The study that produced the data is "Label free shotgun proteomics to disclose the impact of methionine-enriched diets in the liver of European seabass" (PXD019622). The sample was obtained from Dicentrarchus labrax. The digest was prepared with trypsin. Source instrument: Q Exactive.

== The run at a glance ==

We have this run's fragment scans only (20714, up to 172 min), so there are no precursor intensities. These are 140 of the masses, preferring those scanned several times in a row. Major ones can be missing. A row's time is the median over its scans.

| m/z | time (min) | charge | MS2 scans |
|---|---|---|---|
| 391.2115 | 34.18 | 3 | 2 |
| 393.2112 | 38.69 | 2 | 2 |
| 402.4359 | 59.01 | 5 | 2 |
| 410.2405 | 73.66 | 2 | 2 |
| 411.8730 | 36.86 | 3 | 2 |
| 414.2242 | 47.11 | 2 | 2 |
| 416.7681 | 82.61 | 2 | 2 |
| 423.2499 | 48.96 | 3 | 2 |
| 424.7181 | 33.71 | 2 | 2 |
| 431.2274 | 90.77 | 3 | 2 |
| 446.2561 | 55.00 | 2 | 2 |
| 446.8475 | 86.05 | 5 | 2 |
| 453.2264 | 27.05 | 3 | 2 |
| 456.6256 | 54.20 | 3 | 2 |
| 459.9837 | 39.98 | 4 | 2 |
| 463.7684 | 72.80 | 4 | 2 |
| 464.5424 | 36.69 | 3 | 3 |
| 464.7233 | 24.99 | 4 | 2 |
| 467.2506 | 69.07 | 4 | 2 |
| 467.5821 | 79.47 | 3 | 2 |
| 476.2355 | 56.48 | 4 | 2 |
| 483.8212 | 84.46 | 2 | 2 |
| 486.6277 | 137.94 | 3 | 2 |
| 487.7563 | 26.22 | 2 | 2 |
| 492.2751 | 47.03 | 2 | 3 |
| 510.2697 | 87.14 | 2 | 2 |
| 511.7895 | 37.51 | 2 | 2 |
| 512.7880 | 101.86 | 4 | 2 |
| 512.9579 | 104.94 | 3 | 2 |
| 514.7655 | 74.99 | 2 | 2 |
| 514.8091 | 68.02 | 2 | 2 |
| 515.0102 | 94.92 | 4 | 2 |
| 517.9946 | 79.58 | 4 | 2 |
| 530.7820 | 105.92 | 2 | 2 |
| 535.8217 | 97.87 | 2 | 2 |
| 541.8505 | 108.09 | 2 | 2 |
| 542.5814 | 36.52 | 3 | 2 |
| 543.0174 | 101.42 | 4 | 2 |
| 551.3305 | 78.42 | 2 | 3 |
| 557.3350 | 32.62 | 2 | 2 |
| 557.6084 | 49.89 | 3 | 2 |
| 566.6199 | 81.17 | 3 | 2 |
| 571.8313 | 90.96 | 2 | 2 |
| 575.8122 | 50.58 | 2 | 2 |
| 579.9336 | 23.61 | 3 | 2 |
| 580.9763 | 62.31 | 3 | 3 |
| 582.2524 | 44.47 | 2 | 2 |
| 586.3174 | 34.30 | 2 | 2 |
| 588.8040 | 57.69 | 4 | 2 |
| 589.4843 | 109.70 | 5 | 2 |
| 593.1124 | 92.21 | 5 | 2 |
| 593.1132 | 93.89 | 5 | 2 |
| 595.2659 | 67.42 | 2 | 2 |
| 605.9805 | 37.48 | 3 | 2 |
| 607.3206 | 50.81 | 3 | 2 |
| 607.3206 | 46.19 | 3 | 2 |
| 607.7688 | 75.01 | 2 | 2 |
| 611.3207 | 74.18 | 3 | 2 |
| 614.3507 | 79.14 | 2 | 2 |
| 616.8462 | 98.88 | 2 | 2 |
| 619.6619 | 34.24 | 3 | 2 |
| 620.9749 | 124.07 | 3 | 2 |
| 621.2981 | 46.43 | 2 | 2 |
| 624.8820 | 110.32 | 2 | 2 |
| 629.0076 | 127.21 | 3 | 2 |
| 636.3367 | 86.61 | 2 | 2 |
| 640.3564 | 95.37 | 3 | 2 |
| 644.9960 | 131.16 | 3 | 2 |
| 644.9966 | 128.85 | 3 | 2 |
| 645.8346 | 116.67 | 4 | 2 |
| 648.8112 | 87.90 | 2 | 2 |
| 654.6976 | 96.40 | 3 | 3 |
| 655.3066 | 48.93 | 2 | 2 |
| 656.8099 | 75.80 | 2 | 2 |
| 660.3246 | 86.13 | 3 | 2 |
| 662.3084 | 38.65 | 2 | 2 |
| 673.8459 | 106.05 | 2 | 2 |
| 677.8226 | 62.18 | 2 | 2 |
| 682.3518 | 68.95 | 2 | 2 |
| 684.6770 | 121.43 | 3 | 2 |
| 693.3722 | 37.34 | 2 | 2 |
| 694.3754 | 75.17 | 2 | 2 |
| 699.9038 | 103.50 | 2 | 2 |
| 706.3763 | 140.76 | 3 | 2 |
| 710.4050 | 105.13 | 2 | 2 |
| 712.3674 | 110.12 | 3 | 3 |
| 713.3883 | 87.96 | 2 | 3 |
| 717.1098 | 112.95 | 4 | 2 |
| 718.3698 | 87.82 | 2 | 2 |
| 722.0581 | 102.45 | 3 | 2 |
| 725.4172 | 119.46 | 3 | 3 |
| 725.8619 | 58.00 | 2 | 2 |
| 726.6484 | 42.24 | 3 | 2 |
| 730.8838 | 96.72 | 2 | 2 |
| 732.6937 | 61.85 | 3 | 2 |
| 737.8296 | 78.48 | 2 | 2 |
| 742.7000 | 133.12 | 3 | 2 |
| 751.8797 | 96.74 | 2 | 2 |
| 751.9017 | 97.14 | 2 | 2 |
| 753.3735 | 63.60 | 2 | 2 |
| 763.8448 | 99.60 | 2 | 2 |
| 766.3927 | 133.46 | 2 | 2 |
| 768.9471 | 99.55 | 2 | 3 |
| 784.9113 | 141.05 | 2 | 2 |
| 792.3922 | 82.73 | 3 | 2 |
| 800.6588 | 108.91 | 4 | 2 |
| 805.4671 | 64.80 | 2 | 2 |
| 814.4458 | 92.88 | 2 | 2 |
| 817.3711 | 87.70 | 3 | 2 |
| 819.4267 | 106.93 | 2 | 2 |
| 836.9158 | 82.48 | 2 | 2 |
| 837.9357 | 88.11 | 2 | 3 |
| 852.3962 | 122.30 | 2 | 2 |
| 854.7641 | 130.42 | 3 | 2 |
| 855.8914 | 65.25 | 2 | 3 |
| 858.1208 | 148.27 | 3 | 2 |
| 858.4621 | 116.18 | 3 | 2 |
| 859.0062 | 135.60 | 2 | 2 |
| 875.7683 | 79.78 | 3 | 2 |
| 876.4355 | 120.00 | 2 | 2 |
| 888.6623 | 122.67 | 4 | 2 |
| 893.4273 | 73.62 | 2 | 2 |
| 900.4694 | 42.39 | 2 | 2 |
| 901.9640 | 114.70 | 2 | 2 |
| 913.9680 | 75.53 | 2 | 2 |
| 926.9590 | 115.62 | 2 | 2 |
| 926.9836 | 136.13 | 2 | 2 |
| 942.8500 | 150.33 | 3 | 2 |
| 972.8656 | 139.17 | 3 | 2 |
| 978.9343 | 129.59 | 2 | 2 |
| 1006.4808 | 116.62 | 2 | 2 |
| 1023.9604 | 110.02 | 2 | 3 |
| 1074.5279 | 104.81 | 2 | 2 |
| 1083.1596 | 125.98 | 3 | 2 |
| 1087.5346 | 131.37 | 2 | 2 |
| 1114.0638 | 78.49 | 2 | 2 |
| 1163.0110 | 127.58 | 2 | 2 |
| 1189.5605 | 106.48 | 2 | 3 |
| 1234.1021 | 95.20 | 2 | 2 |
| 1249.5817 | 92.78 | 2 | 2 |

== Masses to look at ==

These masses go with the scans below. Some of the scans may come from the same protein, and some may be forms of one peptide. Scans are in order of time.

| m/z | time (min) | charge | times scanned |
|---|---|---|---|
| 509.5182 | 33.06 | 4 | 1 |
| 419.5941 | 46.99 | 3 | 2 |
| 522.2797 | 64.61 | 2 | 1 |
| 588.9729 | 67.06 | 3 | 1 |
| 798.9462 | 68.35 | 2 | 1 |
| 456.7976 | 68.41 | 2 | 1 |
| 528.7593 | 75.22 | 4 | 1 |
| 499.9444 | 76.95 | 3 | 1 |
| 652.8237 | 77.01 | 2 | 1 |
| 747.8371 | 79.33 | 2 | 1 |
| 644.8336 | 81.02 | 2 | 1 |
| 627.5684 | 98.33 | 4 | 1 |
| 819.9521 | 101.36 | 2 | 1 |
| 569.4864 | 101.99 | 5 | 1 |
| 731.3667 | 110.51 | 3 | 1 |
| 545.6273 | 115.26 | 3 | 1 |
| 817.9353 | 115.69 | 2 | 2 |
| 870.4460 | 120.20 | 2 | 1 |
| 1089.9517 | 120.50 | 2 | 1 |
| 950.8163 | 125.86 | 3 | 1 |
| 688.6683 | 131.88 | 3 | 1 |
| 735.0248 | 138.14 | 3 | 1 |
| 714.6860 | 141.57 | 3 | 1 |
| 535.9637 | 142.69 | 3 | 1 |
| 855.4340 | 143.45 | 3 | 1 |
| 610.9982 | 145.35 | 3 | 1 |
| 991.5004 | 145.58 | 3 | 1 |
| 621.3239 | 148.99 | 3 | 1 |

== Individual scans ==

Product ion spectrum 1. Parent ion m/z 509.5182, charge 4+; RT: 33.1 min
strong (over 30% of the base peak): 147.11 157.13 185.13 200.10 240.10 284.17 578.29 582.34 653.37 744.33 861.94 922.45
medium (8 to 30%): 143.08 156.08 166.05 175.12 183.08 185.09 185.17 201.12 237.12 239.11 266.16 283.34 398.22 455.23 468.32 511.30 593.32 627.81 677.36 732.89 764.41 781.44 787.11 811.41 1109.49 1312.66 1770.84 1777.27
Fragment annotation:
int(AA): 143.08
y1: 147.11
a2: 157.13
int(PS): 185.09
b2: 185.13
int(AQ): 200.10
y2-H2O: 266.16
y2: 284.17
y3: 398.22
y4: 511.30
y5: 582.34
b11++: 627.81
y6: 653.37
y7-NH3: 764.41
y7: 781.44
y15++: 861.94
Call: LAQQMENRPSVQAALNHK (confidence 0.99)
Source protein: Chromatin target of PRMT1 protein C-terminal domain-containing protein (chtopa, A0A8P4G027)

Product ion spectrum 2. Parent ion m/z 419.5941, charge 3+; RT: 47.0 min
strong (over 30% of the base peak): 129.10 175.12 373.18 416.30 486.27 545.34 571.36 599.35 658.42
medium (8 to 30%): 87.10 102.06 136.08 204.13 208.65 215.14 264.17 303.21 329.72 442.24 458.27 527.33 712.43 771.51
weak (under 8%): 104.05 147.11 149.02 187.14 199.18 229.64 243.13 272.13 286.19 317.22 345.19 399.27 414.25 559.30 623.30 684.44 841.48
Fragment annotation:
y1: 175.12
a2: 199.18
y5-H2O++: 264.17
y6++: 329.72
y4-H2O: 414.25
y5-H2O: 527.33
y5: 545.34
y6: 658.42
y7: 771.51
Call: LLC(+57.02)VILLLGSR (confidence 0.45); else LKNELLEIKR at M+1 (confidence 0.25)
Another sequence also explains some of the peaks.
Source protein: Tectorin alpha (A0A8P4GA01), if the peptide is right

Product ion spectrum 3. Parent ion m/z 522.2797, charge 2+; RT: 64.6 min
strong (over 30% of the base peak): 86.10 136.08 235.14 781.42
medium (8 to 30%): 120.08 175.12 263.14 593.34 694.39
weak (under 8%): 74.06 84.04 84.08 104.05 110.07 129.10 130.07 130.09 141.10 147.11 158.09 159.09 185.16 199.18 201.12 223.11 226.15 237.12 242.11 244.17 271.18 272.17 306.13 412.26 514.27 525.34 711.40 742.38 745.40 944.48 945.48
Fragment annotation:
imm. T: 74.06
imm. L/I: 86.10
imm. F: 120.08
imm. Y: 136.08
y1-NH3: 158.09
y1: 175.12
a2: 235.14
b2: 263.14
y2-NH3: 271.18
y5: 593.34
y6: 694.39
y7: 781.42
y8: 944.48
y8 isotope: 945.48
Call: VYSTASFLR (confidence 0.99)
Source protein: Ig-like domain-containing protein (A0A8C4IS96)

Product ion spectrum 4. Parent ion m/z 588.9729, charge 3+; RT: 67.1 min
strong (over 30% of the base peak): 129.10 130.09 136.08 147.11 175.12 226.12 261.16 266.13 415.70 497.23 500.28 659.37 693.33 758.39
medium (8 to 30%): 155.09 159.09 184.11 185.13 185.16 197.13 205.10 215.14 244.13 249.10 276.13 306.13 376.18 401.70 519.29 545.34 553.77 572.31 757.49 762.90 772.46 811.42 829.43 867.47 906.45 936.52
Fragment annotation:
y1-H2O: 129.10
y1-NH3: 130.09
imm. Y: 136.08
y1: 147.11
int(LA): 185.13
y2-NH3: 244.13
b2-NH3: 249.10
y2: 261.16
b2: 266.13
y3: 376.18
b7++: 415.70
b8++: 497.23
b9++: 553.77
y6: 659.37
b6: 693.33
y7: 772.46
Call: HQAQIDHYLALVN(+0.98)NK (confidence 0.95)
Source protein: Reticulon (LOC127350257, A0A8P4G919)

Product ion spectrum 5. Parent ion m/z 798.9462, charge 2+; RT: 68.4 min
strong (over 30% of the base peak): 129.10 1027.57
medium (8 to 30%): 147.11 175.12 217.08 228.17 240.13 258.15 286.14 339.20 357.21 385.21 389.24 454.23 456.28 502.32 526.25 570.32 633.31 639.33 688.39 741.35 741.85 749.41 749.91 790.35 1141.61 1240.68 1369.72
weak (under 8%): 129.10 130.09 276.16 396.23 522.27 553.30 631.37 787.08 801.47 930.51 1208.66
Fragment annotation:
y1-H2O: 129.10
y1-NH3: 130.09
y1: 147.11
b2: 228.17
y2-H2O: 258.15
y2: 276.16
b3-H2O: 339.20
b3: 357.21
y3: 389.24
int(NPEI): 454.23
b4: 456.28
y4: 502.32
int(PEIGE): 526.25
b5-NH3: 553.30
b5: 570.32
y5: 631.37
int(PEIGEI): 639.33
y6: 688.39
y13++: 749.41
y13++ isotope: 749.91
y7: 801.47
y8: 930.51
y9: 1027.57
y10: 1141.61
b11: 1208.66
y11: 1240.68
y12: 1369.72
Call: VKEVNPEIGEILEK (confidence 0.99)
Source protein: Trifunctional enzyme subunit alpha, mitochondrial (A0A8C4H9J1)

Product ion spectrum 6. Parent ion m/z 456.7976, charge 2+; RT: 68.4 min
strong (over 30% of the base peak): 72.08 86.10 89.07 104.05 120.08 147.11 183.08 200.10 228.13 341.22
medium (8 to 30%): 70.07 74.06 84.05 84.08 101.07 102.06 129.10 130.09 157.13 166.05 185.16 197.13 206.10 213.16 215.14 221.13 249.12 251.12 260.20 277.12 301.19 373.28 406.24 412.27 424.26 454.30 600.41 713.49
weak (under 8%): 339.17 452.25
Fragment annotation:
imm. Q-NH3: 84.05
imm. K-NH3: 84.08
imm. L/I: 86.10
imm. Q: 101.07
y1-H2O: 129.10
y1-NH3: 130.09
y1: 147.11
b2-NH3: 183.08
b2: 200.10
y2: 260.20
int(LNI): 341.22
y3: 373.28
int(LNII): 454.30
y5: 600.41
y6: 713.49
Call: AQLNIILK (confidence 0.99)
Source protein: Lysosome membrane protein 2 (scarb2a, A0A8C4DEG6)

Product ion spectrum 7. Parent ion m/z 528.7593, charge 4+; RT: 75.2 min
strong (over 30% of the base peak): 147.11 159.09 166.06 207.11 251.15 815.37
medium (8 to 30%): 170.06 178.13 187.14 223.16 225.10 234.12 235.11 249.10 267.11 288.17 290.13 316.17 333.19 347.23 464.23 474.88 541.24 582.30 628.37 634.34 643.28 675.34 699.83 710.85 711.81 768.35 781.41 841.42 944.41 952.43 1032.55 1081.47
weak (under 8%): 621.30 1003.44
Fragment annotation:
y1: 147.11
imm. W: 159.09
a2: 223.16
int(HS): 225.10
int(EH-H2O): 249.10
b2: 251.15
int(EH): 267.11
y2-NH3: 316.17
y2: 333.19
y3: 464.23
y15+++: 621.30
y5: 634.34
b13++: 768.35
y6: 781.41
Call: IHSMRPEVDEHFGLMWK (confidence 0.90)
Source protein: Lysosome membrane protein 2 (scarb2a, A0A8C4DEG6)

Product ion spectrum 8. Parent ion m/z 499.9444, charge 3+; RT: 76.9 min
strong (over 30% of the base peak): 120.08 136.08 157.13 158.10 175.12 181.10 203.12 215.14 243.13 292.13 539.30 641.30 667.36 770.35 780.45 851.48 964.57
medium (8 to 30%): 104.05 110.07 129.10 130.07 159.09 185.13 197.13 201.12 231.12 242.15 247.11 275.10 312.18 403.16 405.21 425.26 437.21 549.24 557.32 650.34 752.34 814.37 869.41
Fragment annotation:
imm. H: 110.07
imm. Y: 136.08
int(LA-CO): 157.13
y1: 175.12
int(LA): 185.13
a2: 215.14
int(QL): 242.15
b2: 243.13
int(YQ): 292.13
y2: 312.18
int(YQL): 405.21
y3: 425.26
y4: 539.30
y5-NH3: 650.34
y5: 667.36
y6: 780.45
y7: 851.48
y8: 964.57
Call: LEYQLALQNLHR (confidence 0.99)
Source protein: ATP synthase subunit b (atp5pb, A0A8C4I1W6)
Likely co-fragmented peptide: MVEGFFDR/2 at m/z 500.73, with b2 231.12, y3 437.21, y5 641.30, y6 770.35, y7 869.41

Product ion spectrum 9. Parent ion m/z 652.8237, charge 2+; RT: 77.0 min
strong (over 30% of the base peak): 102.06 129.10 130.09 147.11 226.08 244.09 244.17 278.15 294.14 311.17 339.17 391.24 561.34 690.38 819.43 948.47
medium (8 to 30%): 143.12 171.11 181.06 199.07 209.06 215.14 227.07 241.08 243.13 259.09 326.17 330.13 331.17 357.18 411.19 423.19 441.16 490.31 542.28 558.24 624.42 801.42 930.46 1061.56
Fragment annotation:
a1: 102.06
y1-H2O: 129.10
y1-NH3: 130.09
int(AV-CO): 143.12
y1: 147.11
int(AV): 171.11
int(LE-CO): 215.14
b2-H2O: 226.08
b2-NH3: 227.07
int(EE-H2O): 241.08
int(LE): 243.13
b2: 244.09
int(EE): 259.09
y2: 278.15
int(EEA): 330.13
b3-H2O: 339.17
b3: 357.18
y3: 391.24
y4: 490.31
y5: 561.34
y6: 690.38
y7-H2O: 801.42
y7: 819.43
y8-H2O: 930.46
y8: 948.47
y9: 1061.56
Call: ENLEEEAVLMK (confidence 0.99)
Source protein: NADH dehydrogenase [ubiquinone] 1 alpha subcomplex subunit 13 (ndufa13, A0A8P4K6F6)

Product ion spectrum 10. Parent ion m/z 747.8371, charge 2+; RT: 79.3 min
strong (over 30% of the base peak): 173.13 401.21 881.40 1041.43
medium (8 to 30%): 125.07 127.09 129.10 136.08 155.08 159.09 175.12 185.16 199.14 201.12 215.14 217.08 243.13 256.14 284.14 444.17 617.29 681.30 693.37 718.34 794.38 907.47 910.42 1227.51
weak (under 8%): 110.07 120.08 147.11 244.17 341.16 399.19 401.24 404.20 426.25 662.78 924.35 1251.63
Fragment annotation:
int(GP-CO): 127.09
imm. Y: 136.08
int(GP): 155.08
imm. W: 159.09
y1: 175.12
int(TD): 217.08
int(PW-CO): 256.14
int(PW): 284.14
int(GPW): 341.16
y3: 401.21
int(PWC(+57.02)): 444.17
y5: 617.29
y10++: 662.78
y6: 718.34
y7: 881.40
y8: 1041.43
y9: 1227.51
Call: IGPWC(+57.02)YTTDPER (confidence 0.99)
Source protein: Macrophage stimulating 1 (mst1, A0A8P4K5J9)

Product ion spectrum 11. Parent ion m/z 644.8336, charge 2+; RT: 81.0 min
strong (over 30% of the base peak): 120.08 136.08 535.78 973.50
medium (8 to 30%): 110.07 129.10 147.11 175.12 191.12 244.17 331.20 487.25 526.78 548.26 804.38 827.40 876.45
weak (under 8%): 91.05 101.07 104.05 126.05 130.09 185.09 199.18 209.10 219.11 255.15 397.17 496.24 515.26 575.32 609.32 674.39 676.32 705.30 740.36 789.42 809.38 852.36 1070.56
Fragment annotation:
imm. M: 104.05
imm. F: 120.08
y1-H2O: 129.10
y1-NH3: 130.09
y1: 147.11
int(PS): 185.09
a2: 191.12
b2: 219.11
y2: 244.17
y3: 331.20
int(PPSD): 397.17
y9++: 487.25
int(PPSDV): 496.24
y10-H2O++: 526.78
y10++: 535.78
y5: 575.32
int(PPSDVL): 609.32
y6: 674.39
y7: 789.42
y8: 876.45
y9: 973.50
y10: 1070.56
Call: FAPPSDVLMSPK (confidence 0.99)
Source protein: Lysosome membrane protein 2 (scarb2a, A0A8C4DEG6)

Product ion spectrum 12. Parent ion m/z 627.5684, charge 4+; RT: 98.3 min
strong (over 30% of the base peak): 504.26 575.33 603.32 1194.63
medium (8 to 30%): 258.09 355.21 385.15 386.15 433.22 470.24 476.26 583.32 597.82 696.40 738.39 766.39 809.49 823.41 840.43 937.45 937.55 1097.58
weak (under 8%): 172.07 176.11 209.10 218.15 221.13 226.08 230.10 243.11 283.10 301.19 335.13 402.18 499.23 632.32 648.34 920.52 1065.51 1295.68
Fragment annotation:
int(GN): 172.07
int(HA): 209.10
y2: 218.15
int(PC(+57.02)-CO): 230.10
int(NQ): 243.11
int(PC(+57.02)): 258.09
int(YGN): 335.13
y3: 355.21
int(PC(+57.02)Q): 386.15
int(C(+57.02)QL): 402.18
b3: 433.22
y4: 470.24
a4: 476.26
int(PC(+57.02)QL): 499.23
b4: 504.26
a5: 575.33
y5: 583.32
y10++: 597.82
b5: 603.32
y11++: 648.34
y6: 696.40
a6: 738.39
b6: 766.39
y7: 809.49
b7: 823.41
y8-NH3: 920.52
b8: 937.45
y8: 937.55
b9: 1065.51
y9: 1097.58
y10: 1194.63
y11: 1295.68
Call: RFEAVYGNQFTPC(+57.02)QLLLDHAK (confidence 0.99)
Source protein: Trifunctional enzyme subunit alpha, mitochondrial (A0A8C4H9J1)

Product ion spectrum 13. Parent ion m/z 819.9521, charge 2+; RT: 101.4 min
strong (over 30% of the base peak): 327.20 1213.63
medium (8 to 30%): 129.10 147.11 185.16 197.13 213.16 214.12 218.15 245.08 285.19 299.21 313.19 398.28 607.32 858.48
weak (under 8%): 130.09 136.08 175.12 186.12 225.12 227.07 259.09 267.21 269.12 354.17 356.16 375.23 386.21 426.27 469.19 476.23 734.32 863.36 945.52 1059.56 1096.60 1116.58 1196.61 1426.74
Fragment annotation:
y1: 175.12
a2: 185.16
int(VP): 197.13
b2: 213.16
int(VGG): 214.12
int(PGN): 269.12
a4: 299.21
int(VGGV): 313.19
b4: 327.20
int(PGNS): 356.16
y3: 375.23
a5: 398.28
b5: 426.27
y11++: 607.32
y7: 858.48
y8: 945.52
y9: 1059.56
y10: 1116.58
y11-NH3: 1196.61
y11: 1213.63
y14: 1426.74
Call: IVGGVPGNSPWTVSLR (confidence 0.99)
Source protein: Macrophage stimulating 1 (mst1, A0A8P4K5J9)

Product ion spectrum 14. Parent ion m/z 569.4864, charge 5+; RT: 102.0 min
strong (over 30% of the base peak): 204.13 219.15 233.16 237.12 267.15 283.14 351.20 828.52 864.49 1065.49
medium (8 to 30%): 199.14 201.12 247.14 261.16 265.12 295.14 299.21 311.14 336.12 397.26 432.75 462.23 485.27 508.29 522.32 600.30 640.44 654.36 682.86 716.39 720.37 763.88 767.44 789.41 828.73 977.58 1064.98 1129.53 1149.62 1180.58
Fragment annotation:
y2: 204.13
a2: 233.16
b2: 261.16
int(GIK): 299.21
y3: 351.20
y4-NH3: 462.23
y21+++: 828.73
y17++: 1064.98
y17++ isotope: 1065.49
Call: IFVGGIKEDTEESHLRDYFQQFGK (confidence 0.60)
Source protein: RRM domain-containing protein (hnrnpa1b, A0A8C4GFK1), if the peptide is right
Likely co-fragmented peptide: FFTYGDLPLEQHLK/3 at m/z 569.96, with b2 295.14, y3 397.26, y5 654.36, y6 767.44, y7 864.49, y8 977.58, y10 1149.62

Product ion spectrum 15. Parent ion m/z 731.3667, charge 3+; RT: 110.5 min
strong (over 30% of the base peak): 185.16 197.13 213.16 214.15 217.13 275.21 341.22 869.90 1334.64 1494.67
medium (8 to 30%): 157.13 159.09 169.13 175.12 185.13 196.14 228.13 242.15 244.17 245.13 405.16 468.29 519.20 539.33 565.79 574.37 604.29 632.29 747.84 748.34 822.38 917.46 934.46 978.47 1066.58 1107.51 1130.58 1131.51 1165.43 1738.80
Fragment annotation:
imm. W: 159.09
a2: 185.16
b2: 213.16
int(QI-CO): 214.15
int(PF-CO): 217.13
int(VQ): 228.13
int(QI): 242.15
int(PF): 245.13
y2: 275.21
b3: 341.22
int(PFC(+57.02)): 405.16
int(PFC(+57.02)GG): 519.20
y4: 574.37
int(PFC(+57.02)GGI): 632.29
y12++: 747.84
y12++ isotope: 748.34
y14++: 869.90
y7: 978.47
y8: 1107.51
y11: 1334.64
y12: 1494.67
y14: 1738.80
Call: IVQIPFC(+57.02)GGIEC(+57.02)EDWIKK (confidence 0.99)
Source protein: Bifunctional glutamate/proline--tRNA ligase (eprs1, A0A8C4NRT5)

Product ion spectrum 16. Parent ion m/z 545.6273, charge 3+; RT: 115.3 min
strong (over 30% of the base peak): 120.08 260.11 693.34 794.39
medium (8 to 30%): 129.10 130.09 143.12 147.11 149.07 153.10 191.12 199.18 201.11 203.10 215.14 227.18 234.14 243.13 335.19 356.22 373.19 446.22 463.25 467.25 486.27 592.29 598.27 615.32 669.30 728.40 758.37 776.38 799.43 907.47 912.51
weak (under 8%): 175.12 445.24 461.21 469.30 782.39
Fragment annotation:
y1-H2O: 129.10
y1-NH3: 130.09
y1: 147.11
int(LL-CO): 199.18
int(TT): 203.10
int(IT): 215.14
int(LL): 227.18
y2: 234.14
int(LE): 243.13
b2: 260.11
y3: 335.19
int(LLE): 356.22
b3: 373.19
y4-H2O: 445.24
y4-NH3: 446.22
y4: 463.25
int(LLEI): 469.30
b4: 486.27
y5: 592.29
b5: 615.32
y6: 693.34
b6: 728.40
y7-H2O: 776.38
y7: 794.39
y8: 907.47
Call: MQLLEIITTEQTSK (confidence 0.99)
Source protein: Trifunctional enzyme subunit alpha, mitochondrial (A0A8C4H9J1)

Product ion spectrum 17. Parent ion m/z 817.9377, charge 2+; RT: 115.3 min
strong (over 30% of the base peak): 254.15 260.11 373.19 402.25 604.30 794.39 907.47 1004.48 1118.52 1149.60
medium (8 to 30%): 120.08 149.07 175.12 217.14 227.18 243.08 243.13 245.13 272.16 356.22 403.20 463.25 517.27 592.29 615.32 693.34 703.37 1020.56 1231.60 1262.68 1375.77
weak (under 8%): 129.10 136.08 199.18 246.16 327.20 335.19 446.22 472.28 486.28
The same neutral mass as scan 16, in a different charge state and at about the same time. Recurring here: that scan's b4, b5, y3, y4, y5, y6, y7 and y8.
Fragment annotation:
y1-H2O: 129.10
int(LL-CO): 199.18
int(LL): 227.18
b2-NH3: 243.08
int(LE): 243.13
b2: 260.11
y3: 335.19
int(LLE): 356.22
b3: 373.19
y4-NH3: 446.22
y4: 463.25
b4: 486.28
y5: 592.29
b5: 615.32
y6: 693.34
y7: 794.39
y8: 907.47
y9: 1020.56
y10: 1149.60
y11: 1262.68
y12: 1375.77
Call: MQLLEIITTEQTSK (confidence 0.99)
Source protein: Trifunctional enzyme subunit alpha, mitochondrial (A0A8C4H9J1)

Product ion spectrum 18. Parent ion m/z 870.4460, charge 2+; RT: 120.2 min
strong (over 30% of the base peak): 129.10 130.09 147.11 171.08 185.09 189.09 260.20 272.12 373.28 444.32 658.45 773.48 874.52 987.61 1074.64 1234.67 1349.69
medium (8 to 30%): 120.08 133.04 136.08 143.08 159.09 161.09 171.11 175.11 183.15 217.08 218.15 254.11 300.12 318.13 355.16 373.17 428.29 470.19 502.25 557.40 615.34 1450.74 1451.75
Fragment annotation:
y1-H2O: 129.10
y1-NH3: 130.09
imm. C(cam): 133.04
y1: 147.11
a2: 161.09
b2-H2O: 171.08
b2: 189.09
int(TD): 217.08
y2: 260.20
b3-H2O: 272.12
int(TTD-H2O): 300.12
int(TTD): 318.13
b4-H2O: 373.17
y3: 373.28
y4: 444.32
y5: 557.40
y6: 658.45
y7: 773.48
y8: 874.52
y9: 987.61
y10: 1074.64
y11: 1234.67
y12: 1349.69
y13: 1450.74
y13 isotope: 1451.75
Call: TSTTDC(+57.02)SLTDTLALLK (confidence 0.90)
Source protein: SUEL-type lectin domain-containing protein (A0A8C4HNA7)

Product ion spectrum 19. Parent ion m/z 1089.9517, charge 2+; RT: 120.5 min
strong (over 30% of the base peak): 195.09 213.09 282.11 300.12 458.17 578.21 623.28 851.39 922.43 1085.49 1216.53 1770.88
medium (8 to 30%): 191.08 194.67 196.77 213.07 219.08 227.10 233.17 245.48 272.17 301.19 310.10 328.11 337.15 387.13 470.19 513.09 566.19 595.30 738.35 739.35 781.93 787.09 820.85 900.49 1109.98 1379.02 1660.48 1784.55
Fragment annotation:
b2: 195.09
int(PDS-H2O): 282.11
int(PDS): 300.12
int(DPD): 328.11
y5: 578.21
b6: 623.28
b8: 851.39
b9: 922.43
b10: 1085.49
b11: 1216.53
Call: GHLDAELDAYMAQADPDSME (confidence 0.90)
Source protein: Chromatin target of PRMT1 protein C-terminal domain-containing protein (chtopa, A0A8P4G027)

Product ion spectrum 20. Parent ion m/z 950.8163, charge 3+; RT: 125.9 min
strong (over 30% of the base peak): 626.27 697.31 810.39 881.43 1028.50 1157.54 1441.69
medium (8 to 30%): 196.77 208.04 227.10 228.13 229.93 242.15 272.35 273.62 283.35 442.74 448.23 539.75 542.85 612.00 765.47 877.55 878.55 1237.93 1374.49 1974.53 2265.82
Fragment annotation:
int(LGG): 228.13
int(VAA): 242.15
y4: 626.27
y5: 697.31
y6: 810.39
b9: 877.55
b9 isotope: 878.55
y7: 881.43
y8: 1028.50
y9: 1157.54
y13: 1441.69
Call: SPKPIVAAIN(+0.98)GSC(+57.02)LGGGLEFAIAC(+57.02)QYR (confidence 0.80); else SPKPIVAAINGSC(+57.02)LGGGLEFAIAC(+57.02)QYR at M+1 (confidence 0.05)
The extra dalton could be deamidation or an isotope peak.
Source protein: Trifunctional enzyme subunit alpha, mitochondrial (A0A8C4H9J1)

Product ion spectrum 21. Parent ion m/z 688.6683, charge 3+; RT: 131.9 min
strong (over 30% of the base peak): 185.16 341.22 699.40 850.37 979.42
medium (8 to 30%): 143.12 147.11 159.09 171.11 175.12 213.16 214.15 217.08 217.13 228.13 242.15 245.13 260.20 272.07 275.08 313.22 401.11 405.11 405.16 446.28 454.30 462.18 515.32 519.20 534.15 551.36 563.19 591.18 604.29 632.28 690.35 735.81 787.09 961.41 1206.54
Against scan 15, this peptide measures about 128.10 Da lighter. The peaks in common include that scan's b2 and b3. Moved by the same mass: scan 15's y2 to 147.11 (y1 here), y4 to 446.28 (y3 here), y7 to 850.37 (y6 here), y8 to 979.42 (y7 here), y11 to 1206.54 (y10 here).
Fragment annotation:
int(GI-CO): 143.12
y1: 147.11
imm. W: 159.09
int(GI): 171.11
a2: 185.16
b2: 213.16
int(QI-CO): 214.15
int(PF-CO): 217.13
int(VQ): 228.13
int(QI): 242.15
int(PF): 245.13
y2: 260.20
int(C(+57.02)GG): 275.08
a3: 313.22
b3: 341.22
int(C(+57.02)ED): 405.11
int(PFC(+57.02)): 405.16
y3: 446.28
b4: 454.30
int(PFC(+57.02)G): 462.18
int(PFC(+57.02)GG): 519.20
int(EC(+57.02)ED): 534.15
b5: 551.36
int(C(+57.02)EDW): 591.18
int(PFC(+57.02)GGI): 632.28
y5: 690.35
y6: 850.37
y7-H2O: 961.41
y7: 979.42
y10: 1206.54
Call: IVQIPFC(+57.02)GGIEC(+57.02)EDWIK (confidence 0.99)
Source protein: Bifunctional glutamate/proline--tRNA ligase (eprs1, A0A8C4NRT5)

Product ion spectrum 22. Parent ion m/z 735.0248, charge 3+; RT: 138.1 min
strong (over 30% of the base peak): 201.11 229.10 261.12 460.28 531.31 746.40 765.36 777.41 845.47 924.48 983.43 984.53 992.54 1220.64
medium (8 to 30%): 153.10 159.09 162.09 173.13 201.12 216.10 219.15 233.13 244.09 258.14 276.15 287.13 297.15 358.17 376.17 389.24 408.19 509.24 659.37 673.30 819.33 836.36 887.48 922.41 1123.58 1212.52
Fragment annotation:
b2-H2O: 153.10
int(PM-CO): 201.11
int(SQ): 216.10
int(PM): 229.10
int(EN): 244.09
y2-H2O: 258.14
y2: 276.15
int(SQA): 287.13
int(SQAA): 358.17
int(FPM): 376.17
y3: 389.24
int(YFP): 408.19
y4: 460.28
y5: 531.31
y6: 659.37
b6: 673.30
y7: 746.40
b7-NH3: 819.33
b7: 836.36
y8: 845.47
b8: 983.43
y9: 992.54
y10: 1123.58
y11: 1220.64
Call: LGVENC(+57.02)YFPMFVSQAALEK (confidence 0.99)
Source protein: Bifunctional glutamate/proline--tRNA ligase (eprs1, A0A8C4NRT5)

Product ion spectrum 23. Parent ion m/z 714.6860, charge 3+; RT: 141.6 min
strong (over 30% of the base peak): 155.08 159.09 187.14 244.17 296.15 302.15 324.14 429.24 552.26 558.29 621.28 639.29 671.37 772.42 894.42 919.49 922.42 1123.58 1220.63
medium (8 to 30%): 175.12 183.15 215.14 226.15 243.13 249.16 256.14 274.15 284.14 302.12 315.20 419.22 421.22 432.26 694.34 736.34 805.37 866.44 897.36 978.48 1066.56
Fragment annotation:
int(PG): 155.08
imm. W: 159.09
int(TL-CO): 187.14
int(TL): 215.14
y2-H2O: 226.15
int(LE): 243.13
y2: 244.17
int(PW-CO): 256.14
int(PW): 284.14
a2: 296.15
int(PGF): 302.15
b2: 324.14
b3-H2O: 419.22
y4: 429.24
b4: 552.26
y5: 558.29
b5-H2O: 621.28
b5: 639.29
y6: 671.37
b6: 736.34
y7: 772.42
a7: 894.42
y8: 919.49
b7: 922.42
y9: 1066.56
y10: 1123.58
y11: 1220.63
Call: HWLDSPWPGFFTLEGQPK (confidence 0.99)
Source protein: 2-oxoglutarate dehydrogenase complex component E1 (OGDH, A0A8P4FZA4)

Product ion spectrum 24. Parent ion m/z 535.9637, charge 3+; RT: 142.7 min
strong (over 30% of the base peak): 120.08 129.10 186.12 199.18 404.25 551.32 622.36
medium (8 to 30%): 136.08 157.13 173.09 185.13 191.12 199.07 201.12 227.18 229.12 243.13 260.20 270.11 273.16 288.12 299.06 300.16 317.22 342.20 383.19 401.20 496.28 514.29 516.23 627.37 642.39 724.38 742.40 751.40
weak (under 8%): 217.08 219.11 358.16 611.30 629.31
Fragment annotation:
imm. F: 120.08
int(AL-CO): 157.13
int(TA): 173.09
int(AL): 185.13
int(GK): 186.12
int(AF-CO): 191.12
int(DT-H2O): 199.07
a2: 199.18
int(LD-CO): 201.12
int(DT): 217.08
int(AF): 219.11
b2: 227.18
int(LD): 229.12
int(LE): 243.13
y2: 260.20
int(DTA-H2O): 270.11
int(SGK): 273.16
int(DTA): 288.12
int(ALD): 300.16
y3: 317.22
b3: 342.20
int(DLE): 358.16
int(LDTA): 401.20
y4: 404.25
b5-H2O: 496.28
b5: 514.29
y5: 551.32
y6: 622.36
b6: 627.37
b7-H2O: 724.38
b7: 742.40
y7: 751.40
Call: LLDTALDLEAFSGKL (confidence 0.99)
Source protein: 2-oxoglutarate dehydrogenase complex component E1 (OGDH, A0A8P4FZA4)

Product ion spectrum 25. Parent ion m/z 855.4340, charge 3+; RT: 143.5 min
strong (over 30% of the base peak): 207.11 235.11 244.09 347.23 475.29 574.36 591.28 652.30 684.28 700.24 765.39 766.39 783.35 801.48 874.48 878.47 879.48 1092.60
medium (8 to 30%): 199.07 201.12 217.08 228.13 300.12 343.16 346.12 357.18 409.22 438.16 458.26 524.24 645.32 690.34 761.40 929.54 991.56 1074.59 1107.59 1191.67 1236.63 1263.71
Fragment annotation:
a2: 207.11
b2: 235.11
int(PDS): 300.12
int(NEV): 343.16
y3: 347.23
int(LNE): 357.18
y4-NH3: 458.26
y4: 475.29
y5: 574.36
b5: 591.28
b6: 690.34
y7: 801.48
y8: 929.54
y9-H2O: 1074.59
y9: 1092.60
y10: 1191.67
Call: SFLNEVPDSPSAEVYQNIVQSIK (confidence 0.90)
Source protein: NUBP iron-sulfur cluster assembly factor 1, cytosolic (NUBP1, A0A8P4K7D4)

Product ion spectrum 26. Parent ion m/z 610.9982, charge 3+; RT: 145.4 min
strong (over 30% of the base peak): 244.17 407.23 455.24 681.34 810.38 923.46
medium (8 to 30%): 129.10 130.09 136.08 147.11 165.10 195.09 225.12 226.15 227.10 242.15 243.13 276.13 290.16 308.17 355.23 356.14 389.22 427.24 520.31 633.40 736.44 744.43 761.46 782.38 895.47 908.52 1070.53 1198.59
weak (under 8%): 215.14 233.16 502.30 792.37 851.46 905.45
Fragment annotation:
y1-H2O: 129.10
y1-NH3: 130.09
imm. Y: 136.08
y1: 147.11
b2: 195.09
int(EL-CO): 215.14
int(EL-H2O): 225.12
y2-H2O: 226.15
int(PE): 227.10
int(QL): 242.15
int(EL): 243.13
y2: 244.17
int(FQ): 276.13
b3-H2O: 290.16
b3: 308.17
int(QLL): 355.23
int(PEE): 356.14
y3-H2O: 389.22
y3: 407.23
a4: 427.24
b4: 455.24
y4-H2O: 502.30
y4: 520.31
y5: 633.40
b6: 681.34
y6-NH3: 744.43
y6: 761.46
a7: 782.38
b7-H2O: 792.37
b7: 810.38
a8: 895.47
b8-H2O: 905.45
y7: 908.52
b8: 923.46
b9: 1070.53
b10: 1198.59
Call: HGLFPEELFQLLYPK (confidence 0.99)
Source protein: ATP synthase subunit b (atp5pb, A0A8C4I1W6)

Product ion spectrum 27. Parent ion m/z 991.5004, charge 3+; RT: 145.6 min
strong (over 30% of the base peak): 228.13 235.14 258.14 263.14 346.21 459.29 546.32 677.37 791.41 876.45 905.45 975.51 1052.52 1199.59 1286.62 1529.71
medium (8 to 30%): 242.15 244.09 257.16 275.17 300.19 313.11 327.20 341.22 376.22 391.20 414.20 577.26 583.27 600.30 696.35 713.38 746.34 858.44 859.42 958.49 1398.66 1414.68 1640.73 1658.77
Fragment annotation:
int(LN): 228.13
a2: 235.14
int(LQ): 242.15
int(QD): 244.09
y2-H2O: 257.16
y2-NH3: 258.14
b2: 263.14
y2: 275.17
int(SLV): 300.19
int(VLN): 327.20
int(LNL): 341.22
y3: 346.21
b3: 376.22
int(YLN): 391.20
int(LNAD): 414.20
y4: 459.29
y5: 546.32
y10++: 600.30
y6: 677.37
b7-NH3: 746.34
y7: 791.41
b8-H2O: 858.44
b8-NH3: 859.42
b8: 876.45
y8: 905.45
b9-NH3: 958.49
b9: 975.51
y9: 1052.52
y10: 1199.59
y11: 1286.62
y12: 1414.68
y13: 1529.71
y14-NH3: 1640.73
Call: VYLNADSLVLNLQDQSFFNNMSLAQK (confidence 0.99)
Source protein: Prohibitin (phb2b, A0A8C4EUT0)

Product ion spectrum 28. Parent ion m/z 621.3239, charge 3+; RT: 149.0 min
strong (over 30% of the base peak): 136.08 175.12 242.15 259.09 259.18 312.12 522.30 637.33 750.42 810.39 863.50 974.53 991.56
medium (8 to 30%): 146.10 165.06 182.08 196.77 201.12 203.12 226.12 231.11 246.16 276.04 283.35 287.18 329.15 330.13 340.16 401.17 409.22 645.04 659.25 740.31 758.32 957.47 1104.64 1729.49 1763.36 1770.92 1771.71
Fragment annotation:
imm. Y: 136.08
y1: 175.12
int(LQ): 242.15
y2: 246.16
b2: 259.09
b3-H2O: 312.12
b3: 330.13
b4: 401.17
y3: 409.22
y4: 522.30
y5: 637.33
b6: 659.25
b7-H2O: 740.31
y6: 750.42
b7: 758.32
y7: 863.50
y8-NH3: 974.53
y8: 991.56
y9: 1104.64
Call: EEAAEEVLQILDLYAR (confidence 0.99)
Source protein: Bifunctional glutamate/proline--tRNA ligase (eprs1, A0A8C4NRT5)

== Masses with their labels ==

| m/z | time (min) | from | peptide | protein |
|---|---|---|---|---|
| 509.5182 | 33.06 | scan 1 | LAQQMENRPSVQAALNHK | chtopa |
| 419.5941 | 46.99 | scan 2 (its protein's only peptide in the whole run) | LLC(+57.02)VILLLGSR (only a guess) | Tectorin alpha (A0A8P4GA01), if the peptide is right (rests on one peptide) |
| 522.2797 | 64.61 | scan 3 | VYSTASFLR | Ig-like domain-containing protein (A0A8C4IS96) |
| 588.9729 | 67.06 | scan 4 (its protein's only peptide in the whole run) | HQAQIDHYLALVN(+0.98)NK | Reticulon (A0A8P4G919) (rests on one peptide) |
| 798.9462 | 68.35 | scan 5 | VKEVNPEIGEILEK | Trifunctional enzyme subunit alpha, mitochondrial (A0A8C4H9J1) |
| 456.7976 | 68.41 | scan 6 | AQLNIILK | scarb2a |
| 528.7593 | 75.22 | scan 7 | IHSMRPEVDEHFGLMWK | scarb2a |
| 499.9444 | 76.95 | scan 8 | LEYQLALQNLHR | atp5pb |
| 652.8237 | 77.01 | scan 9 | ENLEEEAVLMK | ndufa13 |
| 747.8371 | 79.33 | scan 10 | IGPWC(+57.02)YTTDPER | mst1 |
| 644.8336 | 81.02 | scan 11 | FAPPSDVLMSPK | scarb2a |
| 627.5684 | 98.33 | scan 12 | RFEAVYGNQFTPC(+57.02)QLLLDHAK | Trifunctional enzyme subunit alpha, mitochondrial (A0A8C4H9J1) |
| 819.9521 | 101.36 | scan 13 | IVGGVPGNSPWTVSLR | mst1 |
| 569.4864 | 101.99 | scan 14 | IFVGGIKEDTEESHLRDYFQQFGK (uncertain) | hnrnpa1b, if the peptide is right |
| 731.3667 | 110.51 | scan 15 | IVQIPFC(+57.02)GGIEC(+57.02)EDWIKK | eprs1 |
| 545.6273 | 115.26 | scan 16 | MQLLEIITTEQTSK | Trifunctional enzyme subunit alpha, mitochondrial (A0A8C4H9J1) |
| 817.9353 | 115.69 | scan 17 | MQLLEIITTEQTSK | Trifunctional enzyme subunit alpha, mitochondrial (A0A8C4H9J1) |
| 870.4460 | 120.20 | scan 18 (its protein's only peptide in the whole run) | TSTTDC(+57.02)SLTDTLALLK | SUEL-type lectin domain-containing protein (A0A8C4HNA7) (rests on one peptide) |
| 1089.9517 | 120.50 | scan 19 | GHLDAELDAYMAQADPDSME | chtopa |
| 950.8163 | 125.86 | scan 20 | SPKPIVAAIN(+0.98)GSC(+57.02)LGGGLEFAIAC(+57.02)QYR (uncertain) | Trifunctional enzyme subunit alpha, mitochondrial (A0A8C4H9J1) |
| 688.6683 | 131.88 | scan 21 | IVQIPFC(+57.02)GGIEC(+57.02)EDWIK | eprs1 |
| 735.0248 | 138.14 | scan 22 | LGVENC(+57.02)YFPMFVSQAALEK | eprs1 |
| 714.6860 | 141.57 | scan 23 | HWLDSPWPGFFTLEGQPK | OGDH |
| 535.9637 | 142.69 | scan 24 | LLDTALDLEAFSGKL | OGDH |
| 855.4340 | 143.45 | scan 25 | SFLNEVPDSPSAEVYQNIVQSIK | NUBP1 |
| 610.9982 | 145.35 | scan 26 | HGLFPEELFQLLYPK | atp5pb |
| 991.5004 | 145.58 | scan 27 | VYLNADSLVLNLQDQSFFNNMSLAQK | phb2b |
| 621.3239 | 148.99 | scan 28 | EEAAEEVLQILDLYAR | eprs1 |

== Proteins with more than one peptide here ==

- Scans 1 and 19: 2 peptides of Chromatin target of PRMT1 protein C-terminal domain-containing protein (chtopa, A0A8P4G027). These scans cover residues 54-71 and 227-246 of its 246 residues.
- Scans 5, 12, 16, 17 and 20: 4 peptides of Trifunctional enzyme subunit alpha, mitochondrial (A0A8C4H9J1). These scans cover residues 114-140, 487-500, 626-639 and 716-736 of its 744 residues.
- Scans 6, 7 and 11: 3 peptides of Lysosome membrane protein 2 (scarb2a, A0A8C4DEG6). These scans cover residues 192-208, 299-310 and 390-397 of its 530 residues.
- Scans 8 and 26: 2 peptides of ATP synthase subunit b (atp5pb, A0A8C4I1W6). These scans cover residues 52-66 and 193-204 of its 252 residues.
- Scans 10 and 13: 2 peptides of Macrophage stimulating 1 (mst1, A0A8P4K5J9). These scans cover residues 221-232 and 539-554 of its 766 residues.
- Scans 15, 21, 22 and 28: 4 peptides of Bifunctional glutamate/proline--tRNA ligase (eprs1, A0A8C4NRT5). These scans cover residues 1246-1264, 1355-1370 and 1617-1634 of its 1687 residues.
- Scans 23 and 24: 2 peptides of 2-oxoglutarate dehydrogenase complex component E1 (OGDH, A0A8P4FZA4). These scans cover residues 605-622 and 1030-1044 of its 1044 residues.